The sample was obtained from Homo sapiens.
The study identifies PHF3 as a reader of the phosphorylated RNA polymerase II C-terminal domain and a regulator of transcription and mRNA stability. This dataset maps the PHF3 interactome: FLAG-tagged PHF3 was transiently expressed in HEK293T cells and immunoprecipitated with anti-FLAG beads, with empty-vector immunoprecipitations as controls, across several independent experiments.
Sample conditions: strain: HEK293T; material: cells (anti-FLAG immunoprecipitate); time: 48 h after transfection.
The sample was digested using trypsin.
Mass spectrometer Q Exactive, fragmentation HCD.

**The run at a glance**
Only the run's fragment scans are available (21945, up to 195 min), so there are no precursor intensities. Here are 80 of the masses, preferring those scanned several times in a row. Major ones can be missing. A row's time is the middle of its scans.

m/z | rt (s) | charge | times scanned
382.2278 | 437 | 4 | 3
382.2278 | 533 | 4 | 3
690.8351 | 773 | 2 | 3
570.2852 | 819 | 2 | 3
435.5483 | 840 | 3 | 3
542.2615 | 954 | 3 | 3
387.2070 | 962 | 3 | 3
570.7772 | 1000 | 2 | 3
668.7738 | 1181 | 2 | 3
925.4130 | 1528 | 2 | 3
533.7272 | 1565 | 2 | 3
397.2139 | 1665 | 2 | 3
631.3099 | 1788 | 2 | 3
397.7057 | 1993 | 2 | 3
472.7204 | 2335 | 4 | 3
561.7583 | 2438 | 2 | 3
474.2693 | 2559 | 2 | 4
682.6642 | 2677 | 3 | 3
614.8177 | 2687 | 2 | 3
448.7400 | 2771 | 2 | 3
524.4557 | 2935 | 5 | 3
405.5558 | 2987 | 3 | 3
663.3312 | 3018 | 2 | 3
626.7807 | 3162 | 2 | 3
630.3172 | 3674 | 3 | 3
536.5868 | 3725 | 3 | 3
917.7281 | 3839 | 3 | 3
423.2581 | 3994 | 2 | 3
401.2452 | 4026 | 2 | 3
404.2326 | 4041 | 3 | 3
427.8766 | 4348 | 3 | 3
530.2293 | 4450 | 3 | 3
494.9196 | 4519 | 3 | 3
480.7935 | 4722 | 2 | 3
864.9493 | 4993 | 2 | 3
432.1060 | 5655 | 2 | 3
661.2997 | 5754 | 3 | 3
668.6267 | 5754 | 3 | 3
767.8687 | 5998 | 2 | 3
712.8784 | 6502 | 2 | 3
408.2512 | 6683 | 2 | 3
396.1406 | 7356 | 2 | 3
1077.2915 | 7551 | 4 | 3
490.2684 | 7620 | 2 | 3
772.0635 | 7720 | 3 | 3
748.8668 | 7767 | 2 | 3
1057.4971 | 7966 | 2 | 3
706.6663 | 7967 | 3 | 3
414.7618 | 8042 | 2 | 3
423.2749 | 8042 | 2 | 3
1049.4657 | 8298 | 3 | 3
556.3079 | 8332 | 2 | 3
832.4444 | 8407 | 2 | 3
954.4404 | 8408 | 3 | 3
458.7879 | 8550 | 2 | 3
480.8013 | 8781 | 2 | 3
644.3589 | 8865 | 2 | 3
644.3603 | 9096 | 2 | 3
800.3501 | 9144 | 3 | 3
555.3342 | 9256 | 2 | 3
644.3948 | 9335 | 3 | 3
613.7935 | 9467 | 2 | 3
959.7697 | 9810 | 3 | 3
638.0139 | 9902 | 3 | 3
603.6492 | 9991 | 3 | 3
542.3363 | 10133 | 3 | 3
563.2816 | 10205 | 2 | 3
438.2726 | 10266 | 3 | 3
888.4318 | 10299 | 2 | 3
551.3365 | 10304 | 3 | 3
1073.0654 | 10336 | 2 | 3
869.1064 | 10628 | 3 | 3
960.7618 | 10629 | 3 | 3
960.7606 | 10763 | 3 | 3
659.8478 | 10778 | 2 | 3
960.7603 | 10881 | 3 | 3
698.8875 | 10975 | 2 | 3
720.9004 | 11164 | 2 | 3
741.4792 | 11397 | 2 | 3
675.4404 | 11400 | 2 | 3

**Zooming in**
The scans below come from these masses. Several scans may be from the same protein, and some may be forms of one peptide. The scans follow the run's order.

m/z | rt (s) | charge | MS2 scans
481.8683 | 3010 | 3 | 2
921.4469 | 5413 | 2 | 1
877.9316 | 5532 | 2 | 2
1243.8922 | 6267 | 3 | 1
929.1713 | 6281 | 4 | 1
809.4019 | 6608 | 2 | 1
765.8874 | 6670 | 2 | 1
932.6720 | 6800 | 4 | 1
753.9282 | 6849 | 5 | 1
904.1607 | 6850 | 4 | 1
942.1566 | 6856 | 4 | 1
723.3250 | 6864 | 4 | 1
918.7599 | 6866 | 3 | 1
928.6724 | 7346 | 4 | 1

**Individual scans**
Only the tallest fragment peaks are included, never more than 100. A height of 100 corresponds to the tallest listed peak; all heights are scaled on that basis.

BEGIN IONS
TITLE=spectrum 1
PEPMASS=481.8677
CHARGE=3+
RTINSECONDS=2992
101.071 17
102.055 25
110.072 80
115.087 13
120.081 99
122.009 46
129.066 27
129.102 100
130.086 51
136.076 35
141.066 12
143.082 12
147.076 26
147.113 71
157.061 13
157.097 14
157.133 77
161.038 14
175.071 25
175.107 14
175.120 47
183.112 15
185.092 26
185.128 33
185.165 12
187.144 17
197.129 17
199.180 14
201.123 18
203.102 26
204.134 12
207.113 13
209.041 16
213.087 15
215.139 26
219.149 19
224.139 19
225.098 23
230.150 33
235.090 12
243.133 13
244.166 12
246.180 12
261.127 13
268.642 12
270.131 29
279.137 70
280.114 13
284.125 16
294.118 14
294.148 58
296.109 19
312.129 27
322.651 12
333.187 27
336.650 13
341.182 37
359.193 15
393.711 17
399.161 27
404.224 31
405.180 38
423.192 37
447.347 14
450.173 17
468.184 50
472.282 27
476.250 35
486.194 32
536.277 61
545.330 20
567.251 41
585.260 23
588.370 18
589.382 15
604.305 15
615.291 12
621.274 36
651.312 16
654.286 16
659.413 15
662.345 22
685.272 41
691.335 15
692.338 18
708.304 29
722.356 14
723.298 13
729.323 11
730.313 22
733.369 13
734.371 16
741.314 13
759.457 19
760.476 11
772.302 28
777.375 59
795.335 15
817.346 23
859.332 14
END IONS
Likeliest peptide: SSHSSVSSC[Methylthio]LEM[Oxidation]K, probability 0.99
Source protein: PHD finger protein 3 (PHF3, Q92576)
Annotated peaks: 102.055 immonium E, 110.072 immonium H, 129.102 y1-H2O, 130.086 y1-NH3, 147.076 a2, 147.113 y1, 157.061 b2-H2O, 175.071 b2, 230.150 y2-CH4SO, 268.642 y4++, 284.125 b6-H2O++, 294.118 b3-H2O, 294.148 y2, 312.129 b3, 336.650 b7++, 359.193 y3-CH4SO, 399.161 b4, 405.180 y3-H2O, 423.192 y3, 468.184 b5-H2O, 486.194 b5, 536.277 y4, 567.251 b6-H2O, 585.260 b6, 621.274 y5-CH4SO, 654.286 b7-H2O, 685.272 y5, 708.304 y6-CH4SO, 741.314 b8-H2O, 772.302 y6, 795.335 y7-CH4SO, 859.332 y7

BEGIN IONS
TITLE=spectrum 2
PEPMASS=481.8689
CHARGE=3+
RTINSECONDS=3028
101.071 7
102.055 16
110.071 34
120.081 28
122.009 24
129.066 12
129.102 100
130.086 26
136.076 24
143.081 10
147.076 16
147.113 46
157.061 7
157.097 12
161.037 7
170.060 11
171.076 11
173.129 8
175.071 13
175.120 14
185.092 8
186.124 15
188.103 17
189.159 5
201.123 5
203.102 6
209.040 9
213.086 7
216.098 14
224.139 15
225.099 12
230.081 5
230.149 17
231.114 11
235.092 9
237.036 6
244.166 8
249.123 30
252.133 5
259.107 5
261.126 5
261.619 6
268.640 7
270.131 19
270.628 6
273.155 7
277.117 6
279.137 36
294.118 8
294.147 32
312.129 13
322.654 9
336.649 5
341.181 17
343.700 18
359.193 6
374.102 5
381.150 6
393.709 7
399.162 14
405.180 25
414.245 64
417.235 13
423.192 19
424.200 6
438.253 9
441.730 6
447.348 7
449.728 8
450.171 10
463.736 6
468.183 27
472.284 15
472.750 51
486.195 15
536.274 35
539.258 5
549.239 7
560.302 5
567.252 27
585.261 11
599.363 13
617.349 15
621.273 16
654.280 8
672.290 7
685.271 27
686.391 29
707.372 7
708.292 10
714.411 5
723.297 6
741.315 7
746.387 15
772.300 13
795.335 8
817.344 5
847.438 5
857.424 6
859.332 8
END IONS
The same precursor as scan 1. Recurring here: that scan's y1, y2, y3, y4, y4++, y5, y6 and y7.
Likeliest peptide: SSHSSVSSC[Methylthio]LEM[Oxidation]K, probability 0.99
Source protein: PHD finger protein 3 (PHF3, Q92576)
Annotated peaks: 102.055 immonium E, 110.071 immonium H, 129.102 y1-H2O, 130.086 y1-NH3, 147.076 a2, 147.113 y1, 157.061 b2-H2O, 175.071 b2, 230.149 y2-CH4SO, 268.640 y4++, 294.118 b3-H2O, 294.147 y2, 312.129 b3, 336.649 b7++, 359.193 y3-CH4SO, 381.150 b4-H2O, 399.162 b4, 405.180 y3-H2O, 423.192 y3, 468.183 b5-H2O, 486.195 b5, 536.274 y4, 567.252 b6-H2O, 585.261 b6, 621.273 y5-CH4SO, 654.280 b7-H2O, 672.290 b7, 685.271 y5, 741.315 b8-H2O, 772.300 y6, 795.335 y7-CH4SO, 859.332 y7

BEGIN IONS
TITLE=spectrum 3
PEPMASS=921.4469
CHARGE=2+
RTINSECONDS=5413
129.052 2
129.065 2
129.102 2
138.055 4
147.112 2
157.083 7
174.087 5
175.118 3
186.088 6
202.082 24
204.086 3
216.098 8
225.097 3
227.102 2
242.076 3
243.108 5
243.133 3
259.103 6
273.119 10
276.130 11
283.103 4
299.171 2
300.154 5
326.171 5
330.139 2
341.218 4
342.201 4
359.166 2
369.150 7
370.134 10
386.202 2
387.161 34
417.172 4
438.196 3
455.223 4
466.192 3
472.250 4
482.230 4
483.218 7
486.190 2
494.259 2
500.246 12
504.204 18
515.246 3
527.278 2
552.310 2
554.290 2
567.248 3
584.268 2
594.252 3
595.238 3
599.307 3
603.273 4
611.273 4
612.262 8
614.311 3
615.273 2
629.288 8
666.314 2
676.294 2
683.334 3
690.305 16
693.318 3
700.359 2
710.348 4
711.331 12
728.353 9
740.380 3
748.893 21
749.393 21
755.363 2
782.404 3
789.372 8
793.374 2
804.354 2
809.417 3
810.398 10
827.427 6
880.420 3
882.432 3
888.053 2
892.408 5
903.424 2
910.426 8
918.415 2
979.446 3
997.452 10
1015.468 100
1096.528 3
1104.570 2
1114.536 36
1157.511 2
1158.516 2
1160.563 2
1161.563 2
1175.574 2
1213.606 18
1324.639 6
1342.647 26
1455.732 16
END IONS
Likeliest peptide: NSGQIEVVPEVSVSSSHS, probability 0.99
Source protein: PHD finger protein 3 (PHF3, Q92576)
Annotated peaks: 174.087 a2, 186.088 int(GQ), 202.082 b2, 225.097 y2-H2O, 227.102 int(PE), 242.076 b3-NH3, 243.108 y2, 243.133 int(IE), 259.103 b3, 273.119 int(SGQ), 299.171 int(GQI), 326.171 int(VPE), 330.139 y3, 342.201 int(IEV), 359.166 a4, 369.150 b4-H2O, 370.134 b4-NH3, 386.202 int(SGQI), 387.161 b4, 417.172 y4, 472.250 a5, 483.218 b5-NH3, 486.190 y5-H2O, 500.246 b5, 504.204 y5, 599.307 int(PEVSVS), 603.273 y6, 611.273 b6-H2O, 612.262 b6-NH3, 629.288 b6, 690.305 y7, 700.359 a7, 710.348 b7-H2O, 711.331 b7-NH3, 728.353 b7, 789.372 y8, 809.417 b8-H2O, 810.398 b8-NH3, 827.427 b8, 918.415 y9, 997.452 y10-H2O, 1015.468 y10, 1096.528 y11-H2O, 1114.536 y11, 1213.606 y12, 1324.639 y13-H2O, 1342.647 y13, 1455.732 y14

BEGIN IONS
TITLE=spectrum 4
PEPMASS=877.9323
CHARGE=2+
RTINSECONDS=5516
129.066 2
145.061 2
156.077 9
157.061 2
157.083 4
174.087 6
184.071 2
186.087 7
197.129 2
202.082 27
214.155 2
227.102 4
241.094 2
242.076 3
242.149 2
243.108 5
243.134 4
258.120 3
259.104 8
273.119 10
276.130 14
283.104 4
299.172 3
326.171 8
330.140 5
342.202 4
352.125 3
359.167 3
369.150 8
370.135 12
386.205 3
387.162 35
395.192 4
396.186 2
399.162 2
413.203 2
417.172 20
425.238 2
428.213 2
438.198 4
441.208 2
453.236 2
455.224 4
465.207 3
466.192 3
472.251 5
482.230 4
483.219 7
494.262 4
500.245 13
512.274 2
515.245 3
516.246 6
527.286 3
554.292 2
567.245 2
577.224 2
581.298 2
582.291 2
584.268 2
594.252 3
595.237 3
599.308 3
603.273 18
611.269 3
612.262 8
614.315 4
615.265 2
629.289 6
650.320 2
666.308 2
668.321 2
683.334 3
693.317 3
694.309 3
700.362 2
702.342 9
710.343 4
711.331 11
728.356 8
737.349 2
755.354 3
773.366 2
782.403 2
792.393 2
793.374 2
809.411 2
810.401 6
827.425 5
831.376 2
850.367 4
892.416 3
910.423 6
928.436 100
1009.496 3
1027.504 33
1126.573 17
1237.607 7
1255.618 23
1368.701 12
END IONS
Against scan 3, this peptide measures about 87.03 Da lighter. The peaks in common include scan 3's b2, b3, b4, b5, b6, b7 and b8. Moved by the same mass: that scan's y2 to 156.077 (y1 here), y3 to 243.108 (y2 here), y4 to 330.140 (y3 here), y5 to 417.172 (y4 here), y6 to 516.246 (y5 here).
Likeliest peptide: NSGQIEVVPEVSVSSSH, probability 0.99
Source protein: PHD finger protein 3 (PHF3, Q92576)
Annotated peaks: 145.061 int(SG), 156.077 y1, 174.087 a2, 184.071 b2-H2O, 186.087 int(GQ), 197.129 int(VP), 202.082 b2, 214.155 int(QI-CO), 227.102 int(PE), 241.094 b3-H2O, 242.076 b3-NH3, 242.149 int(QI), 243.108 y2, 243.134 int(IE), 259.104 b3, 273.119 int(SGQ), 299.172 int(GQI), 326.171 int(VPE), 330.140 y3, 342.202 int(IEV), 359.167 a4, 369.150 b4-H2O, 370.135 b4-NH3, 386.205 int(SGQI), 387.162 b4, 399.162 y4-H2O, 413.203 int(PEVS), 417.172 y4, 425.238 int(EVVP), 428.213 int(GQIE), 472.251 a5, 482.230 b5-H2O, 483.219 b5-NH3, 500.245 b5, 512.274 int(PEVSV), 516.246 y5, 603.273 y6, 612.262 b6-NH3, 629.289 b6, 700.362 a7, 702.342 y7, 710.343 b7-H2O, 711.331 b7-NH3, 728.356 b7, 809.411 b8-H2O, 810.401 b8-NH3, 827.425 b8, 831.376 y8, 910.423 y9-H2O, 928.436 y9, 1009.496 y10-H2O, 1027.504 y10, 1126.573 y11, 1237.607 y12-H2O, 1255.618 y12, 1368.701 y13

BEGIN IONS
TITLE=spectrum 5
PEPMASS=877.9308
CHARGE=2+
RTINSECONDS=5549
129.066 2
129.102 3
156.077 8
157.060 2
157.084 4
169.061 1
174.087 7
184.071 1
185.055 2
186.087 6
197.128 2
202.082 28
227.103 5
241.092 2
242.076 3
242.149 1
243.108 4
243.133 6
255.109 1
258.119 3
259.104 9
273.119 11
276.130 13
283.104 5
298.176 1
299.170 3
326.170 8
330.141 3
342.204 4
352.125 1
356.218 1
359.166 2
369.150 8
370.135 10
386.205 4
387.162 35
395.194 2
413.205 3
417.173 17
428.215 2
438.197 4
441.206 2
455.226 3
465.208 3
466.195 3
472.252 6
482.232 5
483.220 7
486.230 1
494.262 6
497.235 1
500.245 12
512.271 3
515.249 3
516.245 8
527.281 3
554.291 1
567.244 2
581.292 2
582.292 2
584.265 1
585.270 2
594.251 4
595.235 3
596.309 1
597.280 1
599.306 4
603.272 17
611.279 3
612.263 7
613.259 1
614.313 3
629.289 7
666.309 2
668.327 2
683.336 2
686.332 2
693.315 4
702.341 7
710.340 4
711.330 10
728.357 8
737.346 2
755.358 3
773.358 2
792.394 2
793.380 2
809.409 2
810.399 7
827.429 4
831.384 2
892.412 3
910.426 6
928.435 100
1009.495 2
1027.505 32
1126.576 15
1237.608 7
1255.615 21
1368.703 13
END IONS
Same precursor as scan 4. Recurring here: that scan's y6, y7, y8, y9, y10, y11, y12 and y13.
Likeliest peptide: NSGQIEVVPEVSVSSSH, probability 0.99
Source protein: PHD finger protein 3 (PHF3, Q92576)
Annotated peaks: 156.077 y1, 174.087 a2, 184.071 b2-H2O, 185.055 b2-NH3, 186.087 int(GQ), 197.128 int(VP), 202.082 b2, 227.103 int(PE), 241.092 b3-H2O, 242.076 b3-NH3, 242.149 int(QI), 243.108 y2, 243.133 int(IE), 255.109 int(SGQ-H2O), 259.104 b3, 273.119 int(SGQ), 299.170 int(GQI), 326.170 int(VPE), 330.141 y3, 342.204 int(IEV), 359.166 a4, 369.150 b4-H2O, 370.135 b4-NH3, 386.205 int(SGQI), 387.162 b4, 413.205 int(PEVS), 417.173 y4, 428.215 int(GQIE), 472.252 a5, 482.232 b5-H2O, 483.220 b5-NH3, 500.245 b5, 512.271 int(PEVSV), 516.245 y5, 599.306 int(PEVSVS), 603.272 y6, 611.279 b6-H2O, 612.263 b6-NH3, 629.289 b6, 702.341 y7, 710.340 b7-H2O, 711.330 b7-NH3, 728.357 b7, 809.409 b8-H2O, 810.399 b8-NH3, 827.429 b8, 831.384 y8, 910.426 y9-H2O, 928.435 y9, 1009.495 y10-H2O, 1027.505 y10, 1126.576 y11, 1237.608 y12-H2O, 1255.615 y12, 1368.703 y13

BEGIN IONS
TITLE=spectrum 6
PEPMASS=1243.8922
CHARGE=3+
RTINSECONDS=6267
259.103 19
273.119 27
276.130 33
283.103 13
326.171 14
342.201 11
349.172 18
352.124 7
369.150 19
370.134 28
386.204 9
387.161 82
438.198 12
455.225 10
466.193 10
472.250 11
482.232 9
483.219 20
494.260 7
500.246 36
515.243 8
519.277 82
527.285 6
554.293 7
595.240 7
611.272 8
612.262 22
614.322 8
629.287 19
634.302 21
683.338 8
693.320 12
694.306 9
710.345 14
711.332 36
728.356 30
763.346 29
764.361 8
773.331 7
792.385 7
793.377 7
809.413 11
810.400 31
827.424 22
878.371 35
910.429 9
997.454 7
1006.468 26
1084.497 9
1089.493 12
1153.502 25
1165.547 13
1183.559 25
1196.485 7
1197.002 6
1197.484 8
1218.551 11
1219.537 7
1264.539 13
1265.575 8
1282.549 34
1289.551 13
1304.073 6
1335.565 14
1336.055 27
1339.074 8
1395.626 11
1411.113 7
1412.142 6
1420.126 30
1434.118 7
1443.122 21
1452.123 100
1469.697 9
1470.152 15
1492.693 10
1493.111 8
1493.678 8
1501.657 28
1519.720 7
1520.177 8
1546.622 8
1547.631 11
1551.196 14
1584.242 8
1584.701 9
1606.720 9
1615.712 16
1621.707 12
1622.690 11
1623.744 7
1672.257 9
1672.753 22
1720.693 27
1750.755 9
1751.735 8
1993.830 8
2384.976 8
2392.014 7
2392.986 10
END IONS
Compared with scan 3, this peptide measures about 1887.78 Da heavier. The peaks in common include that scan's b3, b4, b5, b6, b7 and b8.
Likeliest peptide: NSGQIEVVPEVSVSSSHSSVSSC[Trioxidation]LEM[Oxidation]KDEDGLDSK, probability 0.90
Source protein: PHD finger protein 3 (PHF3, Q92576)
Annotated peaks: 259.103 b3, 273.119 int(SGQ), 326.171 int(VPE), 342.201 int(IEV), 349.172 y3, 369.150 b4-H2O, 370.134 b4-NH3, 386.204 int(SGQI), 387.161 b4, 472.250 a5, 482.232 b5-H2O, 483.219 b5-NH3, 500.246 b5, 519.277 y5, 611.272 b6-H2O, 612.262 b6-NH3, 629.287 b6, 634.302 y6, 710.345 b7-H2O, 711.332 b7-NH3, 728.356 b7, 763.346 y7, 809.413 b8-H2O, 810.400 b8-NH3, 827.424 b8, 878.371 y8, 1006.468 y9, 1153.502 y10, 1196.485 y22++, 1218.551 y11-CH4SO, 1264.539 y11-H2O, 1282.549 y11, 1289.551 y24++, 1339.074 y25++, 1395.626 y12, 1420.126 y27-CH4SO++, 1443.122 y27-H2O++, 1452.123 y27++, 1501.657 y28++, 1546.622 y13, 1547.631 y13 isotope, 1551.196 y29++, 1606.720 y30-H2O++, 1615.712 y30++, 1672.257 y31++, 1672.753 y31++ isotope, 1720.693 y15, 1993.830 y18

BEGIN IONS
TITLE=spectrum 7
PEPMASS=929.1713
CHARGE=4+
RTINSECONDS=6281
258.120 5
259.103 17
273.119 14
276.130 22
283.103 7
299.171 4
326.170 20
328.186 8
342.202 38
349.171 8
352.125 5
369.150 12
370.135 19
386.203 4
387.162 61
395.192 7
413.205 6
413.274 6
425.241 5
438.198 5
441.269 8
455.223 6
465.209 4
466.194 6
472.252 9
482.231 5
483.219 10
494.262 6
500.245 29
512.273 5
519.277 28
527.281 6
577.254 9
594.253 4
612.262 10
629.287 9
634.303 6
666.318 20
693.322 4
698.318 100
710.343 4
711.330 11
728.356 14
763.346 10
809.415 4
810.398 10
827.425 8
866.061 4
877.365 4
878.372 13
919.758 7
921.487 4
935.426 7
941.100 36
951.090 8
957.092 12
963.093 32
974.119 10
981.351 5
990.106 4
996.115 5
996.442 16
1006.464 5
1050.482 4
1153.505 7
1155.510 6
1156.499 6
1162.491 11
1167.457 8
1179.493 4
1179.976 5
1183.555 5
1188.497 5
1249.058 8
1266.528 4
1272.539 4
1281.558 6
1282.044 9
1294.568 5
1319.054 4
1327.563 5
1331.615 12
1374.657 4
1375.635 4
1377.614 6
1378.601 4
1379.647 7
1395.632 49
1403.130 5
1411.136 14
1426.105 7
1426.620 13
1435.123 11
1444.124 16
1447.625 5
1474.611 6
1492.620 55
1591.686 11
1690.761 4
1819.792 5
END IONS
Likeliest peptide: NSGQIEVVPEVSVSSSHSSVSSC[Trioxidation]LEMKDEDGLDSK, probability 0.35 / none of these, probability 0.65
Source protein: PHD finger protein 3 (PHF3, Q92576), if the peptide is right
Annotated peaks: 259.103 b3, 273.119 int(SGQ), 299.171 int(GQI), 326.170 int(VPE), 328.186 int(EVV), 342.202 int(IEV), 349.171 y3, 369.150 b4-H2O, 370.135 b4-NH3, 386.203 int(SGQI), 387.162 b4, 413.205 int(PEVS), 425.241 int(EVVP), 441.269 int(IEVV), 472.252 a5, 482.231 b5-H2O, 483.219 b5-NH3, 500.245 b5, 512.273 int(PEVSV), 519.277 y5, 612.262 b6-NH3, 629.287 b6, 634.303 y6, 710.343 b7-H2O, 711.330 b7-NH3, 728.356 b7, 763.346 y7, 809.415 b8-H2O, 810.398 b8-NH3, 827.425 b8, 878.372 y8, 963.093 y27+++, 996.115 y28+++, 996.442 y28+++ isotope, 1006.464 y9, 1179.493 y22-H2O++, 1179.976 y22-NH3++, 1188.497 y22++, 1272.539 y24-H2O++, 1435.123 y27-H2O++, 1444.124 y27++

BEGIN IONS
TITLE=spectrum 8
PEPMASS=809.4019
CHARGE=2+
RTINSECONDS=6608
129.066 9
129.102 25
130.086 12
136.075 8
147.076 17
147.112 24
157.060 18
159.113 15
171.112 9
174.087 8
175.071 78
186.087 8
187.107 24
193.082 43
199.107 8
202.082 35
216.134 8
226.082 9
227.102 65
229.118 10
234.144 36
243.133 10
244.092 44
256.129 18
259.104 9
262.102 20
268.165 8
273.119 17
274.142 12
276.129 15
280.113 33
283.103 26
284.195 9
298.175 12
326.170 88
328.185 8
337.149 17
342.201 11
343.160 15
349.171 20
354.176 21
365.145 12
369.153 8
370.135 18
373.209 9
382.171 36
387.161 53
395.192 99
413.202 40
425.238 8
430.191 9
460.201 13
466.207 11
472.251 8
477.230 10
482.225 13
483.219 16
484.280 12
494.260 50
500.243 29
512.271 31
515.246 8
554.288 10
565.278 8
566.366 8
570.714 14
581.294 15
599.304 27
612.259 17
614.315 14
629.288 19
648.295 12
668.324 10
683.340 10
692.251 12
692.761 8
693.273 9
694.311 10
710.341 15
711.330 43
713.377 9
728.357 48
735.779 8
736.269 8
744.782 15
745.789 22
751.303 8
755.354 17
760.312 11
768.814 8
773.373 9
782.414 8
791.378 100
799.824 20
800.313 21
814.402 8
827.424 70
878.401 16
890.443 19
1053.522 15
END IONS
Against scan 5, this peptide measures about 137.06 Da lighter. Shared peaks include that scan's b2, b3, b4, b5, b6, b7 and b8. Shifted by that mass: scan 5's y3 to 193.082 (y2 here), y4 to 280.113 (y3 here), y6 to 466.207 (y5 here), y7 to 565.278 (y6 here), y9 to 791.378 (y8 here).
Likeliest peptide: NSGQIEVVPEVSVSSS, probability 0.99
Source protein: PHD finger protein 3 (PHF3, Q92576)
Annotated peaks: 174.087 a2, 175.071 y2-H2O, 193.082 y2, 202.082 b2, 259.104 b3, 262.102 y3-H2O, 273.119 int(SGQ), 280.113 y3, 326.170 int(VPE), 328.185 int(EVV), 342.201 int(IEV), 369.153 b4-H2O, 370.135 b4-NH3, 373.209 int(VSVS), 387.161 b4, 413.202 int(PEVS), 425.238 int(EVVP), 466.207 y5, 472.251 a5, 483.219 b5-NH3, 500.243 b5, 512.271 int(PEVSV), 565.278 y6, 599.304 int(PEVSVS), 612.259 b6-NH3, 629.288 b6, 710.341 b7-H2O, 711.330 b7-NH3, 728.357 b7, 773.373 y8-H2O, 791.378 y8, 827.424 b8, 890.443 y9, 1053.522 b10

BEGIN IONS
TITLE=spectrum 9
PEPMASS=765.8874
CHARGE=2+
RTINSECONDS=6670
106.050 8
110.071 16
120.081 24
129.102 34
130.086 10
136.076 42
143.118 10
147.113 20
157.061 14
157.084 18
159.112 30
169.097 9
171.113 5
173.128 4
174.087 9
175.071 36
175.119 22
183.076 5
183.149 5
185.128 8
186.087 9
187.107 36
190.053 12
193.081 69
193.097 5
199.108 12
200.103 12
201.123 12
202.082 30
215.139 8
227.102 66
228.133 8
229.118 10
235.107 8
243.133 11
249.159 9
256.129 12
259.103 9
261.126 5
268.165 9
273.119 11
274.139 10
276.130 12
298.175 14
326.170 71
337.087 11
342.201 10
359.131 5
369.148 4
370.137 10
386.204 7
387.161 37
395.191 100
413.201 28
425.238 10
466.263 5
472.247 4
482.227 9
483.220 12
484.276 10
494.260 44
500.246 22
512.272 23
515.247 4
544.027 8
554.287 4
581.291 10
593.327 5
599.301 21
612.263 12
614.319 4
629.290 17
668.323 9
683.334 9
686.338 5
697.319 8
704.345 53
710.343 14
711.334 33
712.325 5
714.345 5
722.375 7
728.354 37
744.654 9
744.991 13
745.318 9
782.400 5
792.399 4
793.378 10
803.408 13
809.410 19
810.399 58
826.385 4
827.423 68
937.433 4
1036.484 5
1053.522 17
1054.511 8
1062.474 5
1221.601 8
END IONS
Against scan 8, the neutral mass is about 87.03 Da lighter. Shared peaks include scan 8's b3, b4, b5, b6, b7, b8, b10 and y2. Moved by the same mass: scan 8's y8 to 704.345 (y7 here), y9 to 803.408 (y8 here).
Likeliest peptide: NSGQIEVVPEVSVSS, probability 0.99
Source protein: PHD finger protein 3 (PHF3, Q92576)
Annotated peaks: 106.050 y1, 174.087 a2, 175.071 y2-H2O, 193.081 y2, 202.082 b2, 259.103 b3, 273.119 int(SGQ), 274.139 y3-H2O, 326.170 int(VPE), 342.201 int(IEV), 369.148 b4-H2O, 370.137 b4-NH3, 386.204 int(SGQI), 387.161 b4, 413.201 int(PEVS), 425.238 int(EVVP), 483.220 b5-NH3, 500.246 b5, 512.272 int(PEVSV), 599.301 int(PEVSVS), 612.263 b6-NH3, 629.290 b6, 686.338 y7-H2O, 704.345 y7, 710.343 b7-H2O, 711.334 b7-NH3, 728.354 b7, 803.408 y8, 809.410 b8-H2O, 810.399 b8-NH3, 827.423 b8, 1036.484 b10-NH3, 1053.522 b10, 1221.601 b12-H2O

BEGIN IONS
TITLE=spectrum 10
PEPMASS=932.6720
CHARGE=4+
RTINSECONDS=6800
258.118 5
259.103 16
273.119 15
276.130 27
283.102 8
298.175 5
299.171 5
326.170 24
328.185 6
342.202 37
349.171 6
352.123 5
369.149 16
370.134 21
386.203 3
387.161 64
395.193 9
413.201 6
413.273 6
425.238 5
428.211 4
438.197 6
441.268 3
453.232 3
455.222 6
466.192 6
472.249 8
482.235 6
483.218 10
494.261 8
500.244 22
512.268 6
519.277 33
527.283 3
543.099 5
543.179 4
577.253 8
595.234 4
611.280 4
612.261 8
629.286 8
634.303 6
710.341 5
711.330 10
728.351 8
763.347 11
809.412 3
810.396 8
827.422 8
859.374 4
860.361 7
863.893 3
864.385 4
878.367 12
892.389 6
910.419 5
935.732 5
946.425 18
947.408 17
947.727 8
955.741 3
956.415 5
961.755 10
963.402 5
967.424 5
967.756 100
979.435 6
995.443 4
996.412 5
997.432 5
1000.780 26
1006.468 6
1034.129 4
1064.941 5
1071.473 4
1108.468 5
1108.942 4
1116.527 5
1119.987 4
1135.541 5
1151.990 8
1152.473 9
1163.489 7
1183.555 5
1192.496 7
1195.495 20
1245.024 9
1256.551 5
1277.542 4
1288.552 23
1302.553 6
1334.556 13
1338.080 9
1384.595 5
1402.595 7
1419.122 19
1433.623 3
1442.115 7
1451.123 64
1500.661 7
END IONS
Relative to scan 6, this peptide measures about 2.00 Da lighter. The peaks in common include scan 6's b7, b8, y3, y5, y6, y7, y8 and y9. Moved by the same mass, divided by the ion's charge: that scan's y22++ to 1195.495, y24++ to 1288.552, y25++ to 1338.080, y27++ to 1451.123, y28++ to 1500.661.
Likeliest peptide: NSGQIEVVPEVSVSSSHSSVSSC[Methylthio]LEM[Oxidation]KDEDGLDSK, probability 0.99
Source protein: PHD finger protein 3 (PHF3, Q92576)
Annotated peaks: 259.103 b3, 273.119 int(SGQ), 299.171 int(GQI), 326.170 int(VPE), 328.185 int(EVV), 342.202 int(IEV), 349.171 y3, 369.149 b4-H2O, 370.134 b4-NH3, 386.203 int(SGQI), 387.161 b4, 413.201 int(PEVS), 425.238 int(EVVP), 428.211 int(GQIE), 441.268 int(IEVV), 472.249 a5, 482.235 b5-H2O, 483.218 b5-NH3, 500.244 b5, 512.268 int(PEVSV), 519.277 y5, 577.253 y10++, 611.280 b6-H2O, 612.261 b6-NH3, 629.286 b6, 634.303 y6, 710.341 b7-H2O, 711.330 b7-NH3, 728.351 b7, 763.347 y7, 809.412 b8-H2O, 810.396 b8-NH3, 827.422 b8, 859.374 y24+++, 860.361 y8-H2O, 878.367 y8, 892.389 y25+++, 967.756 y27+++, 996.412 y18++, 1000.780 y28+++, 1006.468 y9, 1064.941 y19++, 1108.468 y20++, 1151.990 y21++, 1163.489 y22-CH4SO++, 1195.495 y22++, 1245.024 y23++, 1256.551 y24-CH4SO++, 1288.552 y24++, 1338.080 y25++, 1402.595 y26++, 1419.122 y27-CH4SO++, 1442.115 y27-H2O++, 1451.123 y27++, 1500.661 y28++

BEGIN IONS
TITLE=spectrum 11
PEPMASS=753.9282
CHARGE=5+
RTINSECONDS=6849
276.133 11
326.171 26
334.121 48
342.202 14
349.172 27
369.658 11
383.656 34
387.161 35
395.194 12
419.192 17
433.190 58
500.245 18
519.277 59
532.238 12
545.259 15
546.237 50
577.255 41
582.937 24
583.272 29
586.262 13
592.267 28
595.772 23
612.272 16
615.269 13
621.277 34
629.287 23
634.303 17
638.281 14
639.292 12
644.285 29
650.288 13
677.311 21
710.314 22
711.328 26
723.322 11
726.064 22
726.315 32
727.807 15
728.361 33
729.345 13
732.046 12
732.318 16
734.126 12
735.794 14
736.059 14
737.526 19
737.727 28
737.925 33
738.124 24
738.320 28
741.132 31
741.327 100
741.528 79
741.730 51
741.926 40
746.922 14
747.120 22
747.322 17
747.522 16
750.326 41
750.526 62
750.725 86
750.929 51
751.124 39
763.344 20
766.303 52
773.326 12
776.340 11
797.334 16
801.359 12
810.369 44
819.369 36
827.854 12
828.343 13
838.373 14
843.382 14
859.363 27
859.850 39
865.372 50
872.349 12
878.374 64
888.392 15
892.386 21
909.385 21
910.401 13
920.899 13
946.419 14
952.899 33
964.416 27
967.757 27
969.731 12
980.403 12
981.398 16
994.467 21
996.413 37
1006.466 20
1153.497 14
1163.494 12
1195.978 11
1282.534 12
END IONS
Compared with scan 10, this peptide measures about 37.95 Da heavier. Shared peaks include scan 10's y7, y8, y9, y10++, y18++, y24+++, y25+++ and y27+++. Moved by the same mass: that scan's b7 to 766.303, b8 to 865.372.
Likeliest peptide: NSGQIEVVPEVSVSSSHSSVSSC[Methylthio]LEM[Oxidation]KDEDGLDSK with a calcium ion in place of two protons (+37.947 Da); the site is not settled, probability 0.90
Source protein: PHD finger protein 3 (PHF3, Q92576)
Annotated peaks: 326.171 int(VPE), 349.172 y3, 387.161 b4, 500.245 b5, 519.277 y5, 545.259 y10-CH4SO++, 577.255 y10++, 634.303 y6, 750.326 precursor-H2O^5, 750.526 precursor-NH3^5, 750.725 precursor-NH3^5 isotope, 750.929 precursor-NH3^5 2nd isotope, 751.124 precursor-NH3^5 3rd isotope, 763.344 y7, 766.303 b7, 797.334 y22+++, 827.854 y15-CH4SO++, 859.363 y24+++, 859.850 y15++, 865.372 b8, 878.374 y8, 892.386 y25+++, 909.385 y16++, 920.899 y17-CH4SO++, 952.899 y17++, 964.416 y18-CH4SO++, 967.757 y27+++, 996.413 y18++, 1006.466 y9, 1153.497 y10, 1282.534 y11

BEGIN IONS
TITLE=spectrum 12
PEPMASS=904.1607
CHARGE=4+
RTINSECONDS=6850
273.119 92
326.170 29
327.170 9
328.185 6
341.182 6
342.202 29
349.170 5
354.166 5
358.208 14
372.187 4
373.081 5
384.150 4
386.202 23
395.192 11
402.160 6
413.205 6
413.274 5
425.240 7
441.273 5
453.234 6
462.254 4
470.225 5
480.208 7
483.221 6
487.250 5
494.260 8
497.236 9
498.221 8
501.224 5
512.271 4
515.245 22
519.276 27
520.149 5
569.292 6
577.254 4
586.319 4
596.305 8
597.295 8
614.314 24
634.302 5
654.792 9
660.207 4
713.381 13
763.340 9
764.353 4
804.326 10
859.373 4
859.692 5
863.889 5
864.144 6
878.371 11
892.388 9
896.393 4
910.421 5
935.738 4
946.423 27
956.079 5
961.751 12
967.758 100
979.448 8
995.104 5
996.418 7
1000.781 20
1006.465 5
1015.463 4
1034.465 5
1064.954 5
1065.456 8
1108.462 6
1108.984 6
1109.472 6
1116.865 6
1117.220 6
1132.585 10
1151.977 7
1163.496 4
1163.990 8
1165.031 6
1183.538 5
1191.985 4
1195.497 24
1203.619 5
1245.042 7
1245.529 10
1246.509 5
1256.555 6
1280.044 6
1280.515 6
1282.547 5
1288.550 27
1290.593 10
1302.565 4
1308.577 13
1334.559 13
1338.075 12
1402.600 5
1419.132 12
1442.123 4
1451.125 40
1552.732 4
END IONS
Compared with scan 10, this peptide measures about 114.05 Da lighter. Recurring here: that scan's y24++, y24+++, y25++, y25+++, y26++, y27++, y27+++ and y28+++. Shifted by that mass: that scan's b4 to 273.119 (b3 here), b5 to 386.202 (b4 here), b6 to 515.245 (b5 here), b7 to 614.314 (b6 here), b8 to 713.381 (b7 here).
Likeliest peptide: SGQIEVVPEVSVSSSHSSVSSC[Methylthio]LEM[Oxidation]KDEDGLDSK, probability 0.99
Source protein: PHD finger protein 3 (PHF3, Q92576)
Annotated peaks: 273.119 b3, 326.170 int(VPE), 328.185 int(EVV), 342.202 int(IEV), 349.170 y3, 358.208 a4, 386.202 b4, 413.205 int(PEVS), 425.240 int(EVVP), 441.273 int(IEVV), 462.254 y4, 487.250 a5, 497.236 b5-H2O, 498.221 b5-NH3, 512.271 int(PEVSV), 515.245 b5, 519.276 y5, 577.254 y10++, 586.319 a6, 596.305 b6-H2O, 597.295 b6-NH3, 614.314 b6, 634.302 y6, 713.381 b7, 763.340 y7, 859.373 y24+++, 878.371 y8, 892.388 y25+++, 967.758 y27+++, 996.418 y18++, 1000.781 y28+++, 1006.465 y9, 1064.954 y19++, 1065.456 y19++ isotope, 1108.462 y20++, 1151.977 y21++, 1163.496 y22-CH4SO++, 1163.990 y22-CH4SO++ isotope, 1195.497 y22++, 1245.042 y23++, 1280.044 y24-NH3++, 1282.547 y11, 1288.550 y24++, 1338.075 y25++, 1402.600 y26++, 1419.132 y27-CH4SO++, 1442.123 y27-H2O++, 1451.125 y27++

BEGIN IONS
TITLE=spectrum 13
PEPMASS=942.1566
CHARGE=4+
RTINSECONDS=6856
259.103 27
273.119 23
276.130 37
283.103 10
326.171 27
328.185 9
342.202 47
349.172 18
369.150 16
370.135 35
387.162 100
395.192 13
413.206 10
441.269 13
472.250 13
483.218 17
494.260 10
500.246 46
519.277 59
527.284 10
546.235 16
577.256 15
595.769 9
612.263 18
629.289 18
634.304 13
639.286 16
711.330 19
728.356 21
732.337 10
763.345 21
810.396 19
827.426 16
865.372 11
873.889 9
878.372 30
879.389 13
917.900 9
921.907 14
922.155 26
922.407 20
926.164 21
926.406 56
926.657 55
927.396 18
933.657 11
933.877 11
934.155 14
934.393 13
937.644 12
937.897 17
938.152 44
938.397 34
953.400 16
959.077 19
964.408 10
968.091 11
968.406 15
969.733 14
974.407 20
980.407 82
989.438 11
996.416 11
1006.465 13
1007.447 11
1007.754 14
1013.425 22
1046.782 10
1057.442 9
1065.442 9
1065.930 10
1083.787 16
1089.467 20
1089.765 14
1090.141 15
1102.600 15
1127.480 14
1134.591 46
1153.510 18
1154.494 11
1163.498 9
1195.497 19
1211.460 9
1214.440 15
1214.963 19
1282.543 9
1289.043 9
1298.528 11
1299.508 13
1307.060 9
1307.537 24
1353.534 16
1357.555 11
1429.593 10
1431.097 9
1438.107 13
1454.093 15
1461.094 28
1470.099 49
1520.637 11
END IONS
Likeliest peptide: NSGQIEVVPEVSVSSSHSSVSSC[Methylthio]LEM[Oxidation]KDEDGLDSK and a calcium ion in place of two protons (+37.947 Da), position not fixed by the fragments, probability 0.40 / none of these, probability 0.60
Source protein: PHD finger protein 3 (PHF3, Q92576), if the peptide is right
Annotated peaks: 259.103 b3, 273.119 int(SGQ), 328.185 int(EVV), 342.202 int(IEV), 349.172 y3, 369.150 b4-H2O, 370.135 b4-NH3, 387.162 b4, 441.269 int(IEVV), 472.250 a5, 483.218 b5-NH3, 500.246 b5, 519.277 y5, 577.256 y10++, 612.263 b6-NH3, 629.289 b6, 634.304 y6, 711.330 b7-NH3, 728.356 b7, 763.345 y7, 810.396 b8-NH3, 827.426 b8, 878.372 y8, 879.389 b17-NH3++, 922.407 b18-H2O++, 926.164 precursor-CH4SO++++, 937.897 precursor-NH3++++, 938.152 precursor-NH3++++ isotope, 938.397 precursor-NH3++++ 2nd isotope, 980.407 y27+++, 989.438 y9-NH3, 996.416 y18++, 1006.465 y9, 1013.425 y28+++, 1089.467 y30+++, 1153.510 y10, 1163.498 y22-CH4SO++, 1195.497 y22++, 1282.543 y11, 1307.060 b25++, 1438.107 y27-CH4SO++, 1461.094 y27-H2O++, 1470.099 y27++

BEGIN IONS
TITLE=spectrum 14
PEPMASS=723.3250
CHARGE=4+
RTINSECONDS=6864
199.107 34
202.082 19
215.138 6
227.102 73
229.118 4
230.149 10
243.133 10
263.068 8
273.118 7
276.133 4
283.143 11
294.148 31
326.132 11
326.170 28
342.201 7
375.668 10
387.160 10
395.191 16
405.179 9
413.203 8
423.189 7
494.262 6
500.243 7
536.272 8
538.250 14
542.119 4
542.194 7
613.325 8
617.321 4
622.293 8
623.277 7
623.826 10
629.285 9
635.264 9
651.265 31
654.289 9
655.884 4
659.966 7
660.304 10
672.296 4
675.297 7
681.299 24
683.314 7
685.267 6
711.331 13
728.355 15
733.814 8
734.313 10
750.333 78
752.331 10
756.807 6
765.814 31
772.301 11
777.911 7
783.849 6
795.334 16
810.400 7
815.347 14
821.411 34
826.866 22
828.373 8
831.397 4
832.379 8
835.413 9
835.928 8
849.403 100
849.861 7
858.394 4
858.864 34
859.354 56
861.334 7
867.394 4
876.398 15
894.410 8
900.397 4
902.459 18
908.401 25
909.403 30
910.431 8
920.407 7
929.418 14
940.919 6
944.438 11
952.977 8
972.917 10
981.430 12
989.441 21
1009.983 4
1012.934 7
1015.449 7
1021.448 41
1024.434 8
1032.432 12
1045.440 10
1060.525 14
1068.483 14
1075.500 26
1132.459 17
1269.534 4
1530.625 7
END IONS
Relative to scan 2, the neutral mass is about 1446.69 Da heavier. Shared peaks include scan 2's y2, y3, y4, y5 and y6.
Likeliest peptide: NSGQIEVVPEVSVSSSHSSVSSC[Methylthio]LEM[Oxidation]K, carrying a sodium ion in place of a proton (+21.982 Da) at an undetermined site, probability 0.90
Source protein: PHD finger protein 3 (PHF3, Q92576)
Annotated peaks: 199.107 int(PE-CO), 202.082 b2, 215.138 int(LE-CO), 227.102 int(PE), 229.118 int(EV), 230.149 y2-CH4SO, 243.133 int(LE), 273.118 int(SGQ), 294.148 y2, 326.170 int(VPE), 387.160 b4, 405.179 y3-H2O, 413.203 int(PEVS), 423.189 y3, 500.243 b5, 536.272 y4, 623.277 a6, 635.264 y11++, 651.265 b6, 681.299 y19+++, 685.267 y5, 733.814 y14-CH4SO++, 734.313 y14-CH4SO++ isotope, 750.333 b7, 756.807 y14-H2O++, 765.814 y14++, 772.301 y6, 795.334 y7-CH4SO, 815.347 y15++, 821.411 a8, 826.866 y16-CH4SO++, 831.397 b8-H2O, 832.379 b8-NH3, 849.403 b8, 849.861 y16-H2O++, 858.864 y16++, 876.398 y17-CH4SO++, 908.401 y17++, 929.418 b9-NH3, 940.919 y18-CH4SO++, 972.917 y18++, 981.430 y9-CH4SO, 989.441 y19-CH4SO++, 1012.934 y19-NH3++, 1021.448 y19++, 1045.440 y9, 1075.500 b10, 1132.459 y10, 1269.534 y11, 1530.625 y14

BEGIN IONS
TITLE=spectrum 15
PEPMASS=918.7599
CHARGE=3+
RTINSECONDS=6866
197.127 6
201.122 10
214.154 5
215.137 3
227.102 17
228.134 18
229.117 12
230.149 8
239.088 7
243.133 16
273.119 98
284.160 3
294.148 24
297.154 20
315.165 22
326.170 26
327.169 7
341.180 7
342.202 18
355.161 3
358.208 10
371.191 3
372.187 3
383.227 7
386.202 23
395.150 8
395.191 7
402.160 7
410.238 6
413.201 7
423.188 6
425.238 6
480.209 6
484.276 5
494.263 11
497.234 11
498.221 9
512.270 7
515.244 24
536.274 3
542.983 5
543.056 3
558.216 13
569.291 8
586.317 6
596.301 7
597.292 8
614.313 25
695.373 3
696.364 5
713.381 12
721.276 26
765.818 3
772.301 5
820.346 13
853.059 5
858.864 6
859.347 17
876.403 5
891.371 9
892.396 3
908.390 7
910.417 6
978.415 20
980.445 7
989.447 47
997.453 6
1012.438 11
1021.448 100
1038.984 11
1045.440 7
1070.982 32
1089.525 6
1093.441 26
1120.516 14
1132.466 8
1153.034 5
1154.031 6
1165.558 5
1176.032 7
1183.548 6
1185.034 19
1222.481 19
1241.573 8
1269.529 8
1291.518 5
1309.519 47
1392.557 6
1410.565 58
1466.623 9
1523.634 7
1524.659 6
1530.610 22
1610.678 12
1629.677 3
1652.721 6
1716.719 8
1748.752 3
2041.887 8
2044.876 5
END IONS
Against scan 12, this peptide measures about 859.36 Da lighter. Shared peaks include scan 12's b3, b4, b5, b6 and b7. Moved by the same mass, divided by the ion's charge: scan 12's y11 to 423.188 (y3 here), y22++ to 765.818 (y14++ here), y24++ to 858.864 (y16++ here), y25++ to 908.390 (y17++ here), y27++ to 1021.448 (y19++ here).
Likeliest peptide: SGQIEVVPEVSVSSSHSSVSSC[Methylthio]LEM[Oxidation]K, probability 0.99
Source protein: PHD finger protein 3 (PHF3, Q92576)
Annotated peaks: 197.127 int(VP), 201.122 int(EV-CO), 215.137 int(IE-CO), 227.102 int(PE), 229.117 int(EV), 230.149 y2-CH4SO, 243.133 int(IE), 273.119 b3, 294.148 y2, 326.170 int(VPE), 342.202 int(IEV), 358.208 a4, 371.191 int(QIE), 386.202 b4, 413.201 int(PEVS), 423.188 y3, 425.238 int(EVVP), 497.234 b5-H2O, 498.221 b5-NH3, 512.270 int(PEVSV), 515.244 b5, 536.274 y4, 586.317 a6, 596.301 b6-H2O, 597.292 b6-NH3, 614.313 b6, 695.373 b7-H2O, 713.381 b7, 765.818 y14++, 772.301 y6, 858.864 y16++, 876.403 y17-CH4SO++, 908.390 y17++, 989.447 y19-CH4SO++, 1012.438 y19-H2O++, 1021.448 y19++, 1038.984 y20-CH4SO++, 1045.440 y9, 1070.982 y20++, 1120.516 y21++, 1132.466 y10, 1153.034 y22-CH4SO++, 1176.032 y22-H2O++, 1185.034 y22++, 1241.573 y23++, 1269.529 y11, 1466.623 y14-CH4SO, 1530.610 y14, 1629.677 y15, 1652.721 y16-CH4SO, 1716.719 y16, 2041.887 y19

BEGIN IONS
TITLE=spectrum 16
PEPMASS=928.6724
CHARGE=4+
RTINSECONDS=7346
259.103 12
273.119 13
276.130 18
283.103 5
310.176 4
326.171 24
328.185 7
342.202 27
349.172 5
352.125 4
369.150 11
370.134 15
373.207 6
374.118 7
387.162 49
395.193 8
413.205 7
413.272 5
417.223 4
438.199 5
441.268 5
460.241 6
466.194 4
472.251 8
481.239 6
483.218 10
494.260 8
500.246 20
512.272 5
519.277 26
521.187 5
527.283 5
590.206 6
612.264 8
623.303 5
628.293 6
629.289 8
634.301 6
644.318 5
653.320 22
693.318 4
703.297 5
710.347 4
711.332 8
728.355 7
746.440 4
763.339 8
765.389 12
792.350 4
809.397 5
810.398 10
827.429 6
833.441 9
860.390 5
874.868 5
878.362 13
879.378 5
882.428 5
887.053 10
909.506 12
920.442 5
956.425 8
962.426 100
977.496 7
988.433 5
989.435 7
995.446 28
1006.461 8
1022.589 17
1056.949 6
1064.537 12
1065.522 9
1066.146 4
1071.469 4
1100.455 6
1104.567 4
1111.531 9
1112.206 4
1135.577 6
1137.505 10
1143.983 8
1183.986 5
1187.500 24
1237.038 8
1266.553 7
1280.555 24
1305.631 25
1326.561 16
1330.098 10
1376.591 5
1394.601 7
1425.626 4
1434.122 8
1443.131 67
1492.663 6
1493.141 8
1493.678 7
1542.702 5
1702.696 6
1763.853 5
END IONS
Against scan 10, the neutral mass is about 16.00 Da lighter. Recurring here: that scan's b7, b8, y3, y5, y6, y7, y8 and y9. Shifted by that mass, divided by the ion's charge: scan 10's y18++ to 988.433, y19++ to 1056.949, y20++ to 1100.455, y21++ to 1143.983, y22++ to 1187.500.
Likeliest peptide: NSGQIEVVPEVSVSSSHSSVSSC[Methylthio]LEMKDEDGLDSK, probability 0.99
Source protein: PHD finger protein 3 (PHF3, Q92576)
Annotated peaks: 259.103 b3, 273.119 int(SGQ), 310.176 int(EVV-H2O), 326.171 int(VPE), 328.185 int(EVV), 342.202 int(IEV), 349.172 y3, 369.150 b4-H2O, 370.134 b4-NH3, 373.207 int(VSVS), 387.162 b4, 413.205 int(PEVS), 441.268 int(IEVV), 472.251 a5, 483.218 b5-NH3, 500.246 b5, 512.272 int(PEVSV), 519.277 y5, 612.264 b6-NH3, 629.289 b6, 634.301 y6, 710.347 b7-H2O, 711.332 b7-NH3, 728.355 b7, 763.339 y7, 810.398 b8-NH3, 827.429 b8, 878.362 y8, 887.053 y25+++, 962.426 y27+++, 988.433 y18++, 989.435 y9-NH3, 995.446 y28+++, 1006.461 y9, 1056.949 y19++, 1071.469 y30+++, 1100.455 y20++, 1135.577 b11-NH3, 1137.505 y10, 1143.983 y21++, 1187.500 y22++, 1237.038 y23++, 1266.553 y11, 1280.555 y24++, 1330.098 y25++, 1394.601 y26++, 1434.122 y27-H2O++, 1443.131 y27++, 1492.663 y28++, 1702.696 y15

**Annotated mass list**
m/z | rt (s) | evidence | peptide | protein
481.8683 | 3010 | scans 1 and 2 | SSHSSVSSC[Methylthio]LEM[Oxidation]K | PHF3
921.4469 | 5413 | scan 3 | NSGQIEVVPEVSVSSSHS | PHF3
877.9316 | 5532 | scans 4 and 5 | NSGQIEVVPEVSVSSSH | PHF3
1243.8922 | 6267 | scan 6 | NSGQIEVVPEVSVSSSHSSVSSC[Trioxidation]LEM[Oxidation]KDEDGLDSK | PHF3
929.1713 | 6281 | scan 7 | NSGQIEVVPEVSVSSSHSSVSSC[Trioxidation]LEMKDEDGLDSK (only a guess) | PHF3, if the peptide is right
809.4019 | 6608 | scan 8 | NSGQIEVVPEVSVSSS | PHF3
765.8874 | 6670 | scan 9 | NSGQIEVVPEVSVSS | PHF3
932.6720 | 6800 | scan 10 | NSGQIEVVPEVSVSSSHSSVSSC[Methylthio]LEM[Oxidation]KDEDGLDSK | PHF3
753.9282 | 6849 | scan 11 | NSGQIEVVPEVSVSSSHSSVSSC[Methylthio]LEM[Oxidation]KDEDGLDSK and a calcium ion in place of two protons (+37.947 Da), position not fixed by the fragments | PHF3
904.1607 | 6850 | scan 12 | SGQIEVVPEVSVSSSHSSVSSC[Methylthio]LEM[Oxidation]KDEDGLDSK | PHF3
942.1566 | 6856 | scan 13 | NSGQIEVVPEVSVSSSHSSVSSC[Methylthio]LEM[Oxidation]KDEDGLDSK + a calcium ion in place of two protons (+37.947 Da) (site open) (only a guess) | PHF3, if the peptide is right
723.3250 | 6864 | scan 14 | NSGQIEVVPEVSVSSSHSSVSSC[Methylthio]LEM[Oxidation]K with a sodium ion in place of a proton (+21.982 Da) (unlocalised) | PHF3
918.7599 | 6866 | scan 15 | SGQIEVVPEVSVSSSHSSVSSC[Methylthio]LEM[Oxidation]K | PHF3
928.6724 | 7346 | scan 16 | NSGQIEVVPEVSVSSSHSSVSSC[Methylthio]LEMKDEDGLDSK | PHF3

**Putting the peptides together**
- Scans 1, 2, 3, 4, 5, 6, 8, 9, 10, 11, 12, 14, 15 and 16: 9 peptides of PHD finger protein 3 (PHF3, Q92576). These scans cover residues 203-237 of its 2039 residues. Scans 7 and 13 may belong here too.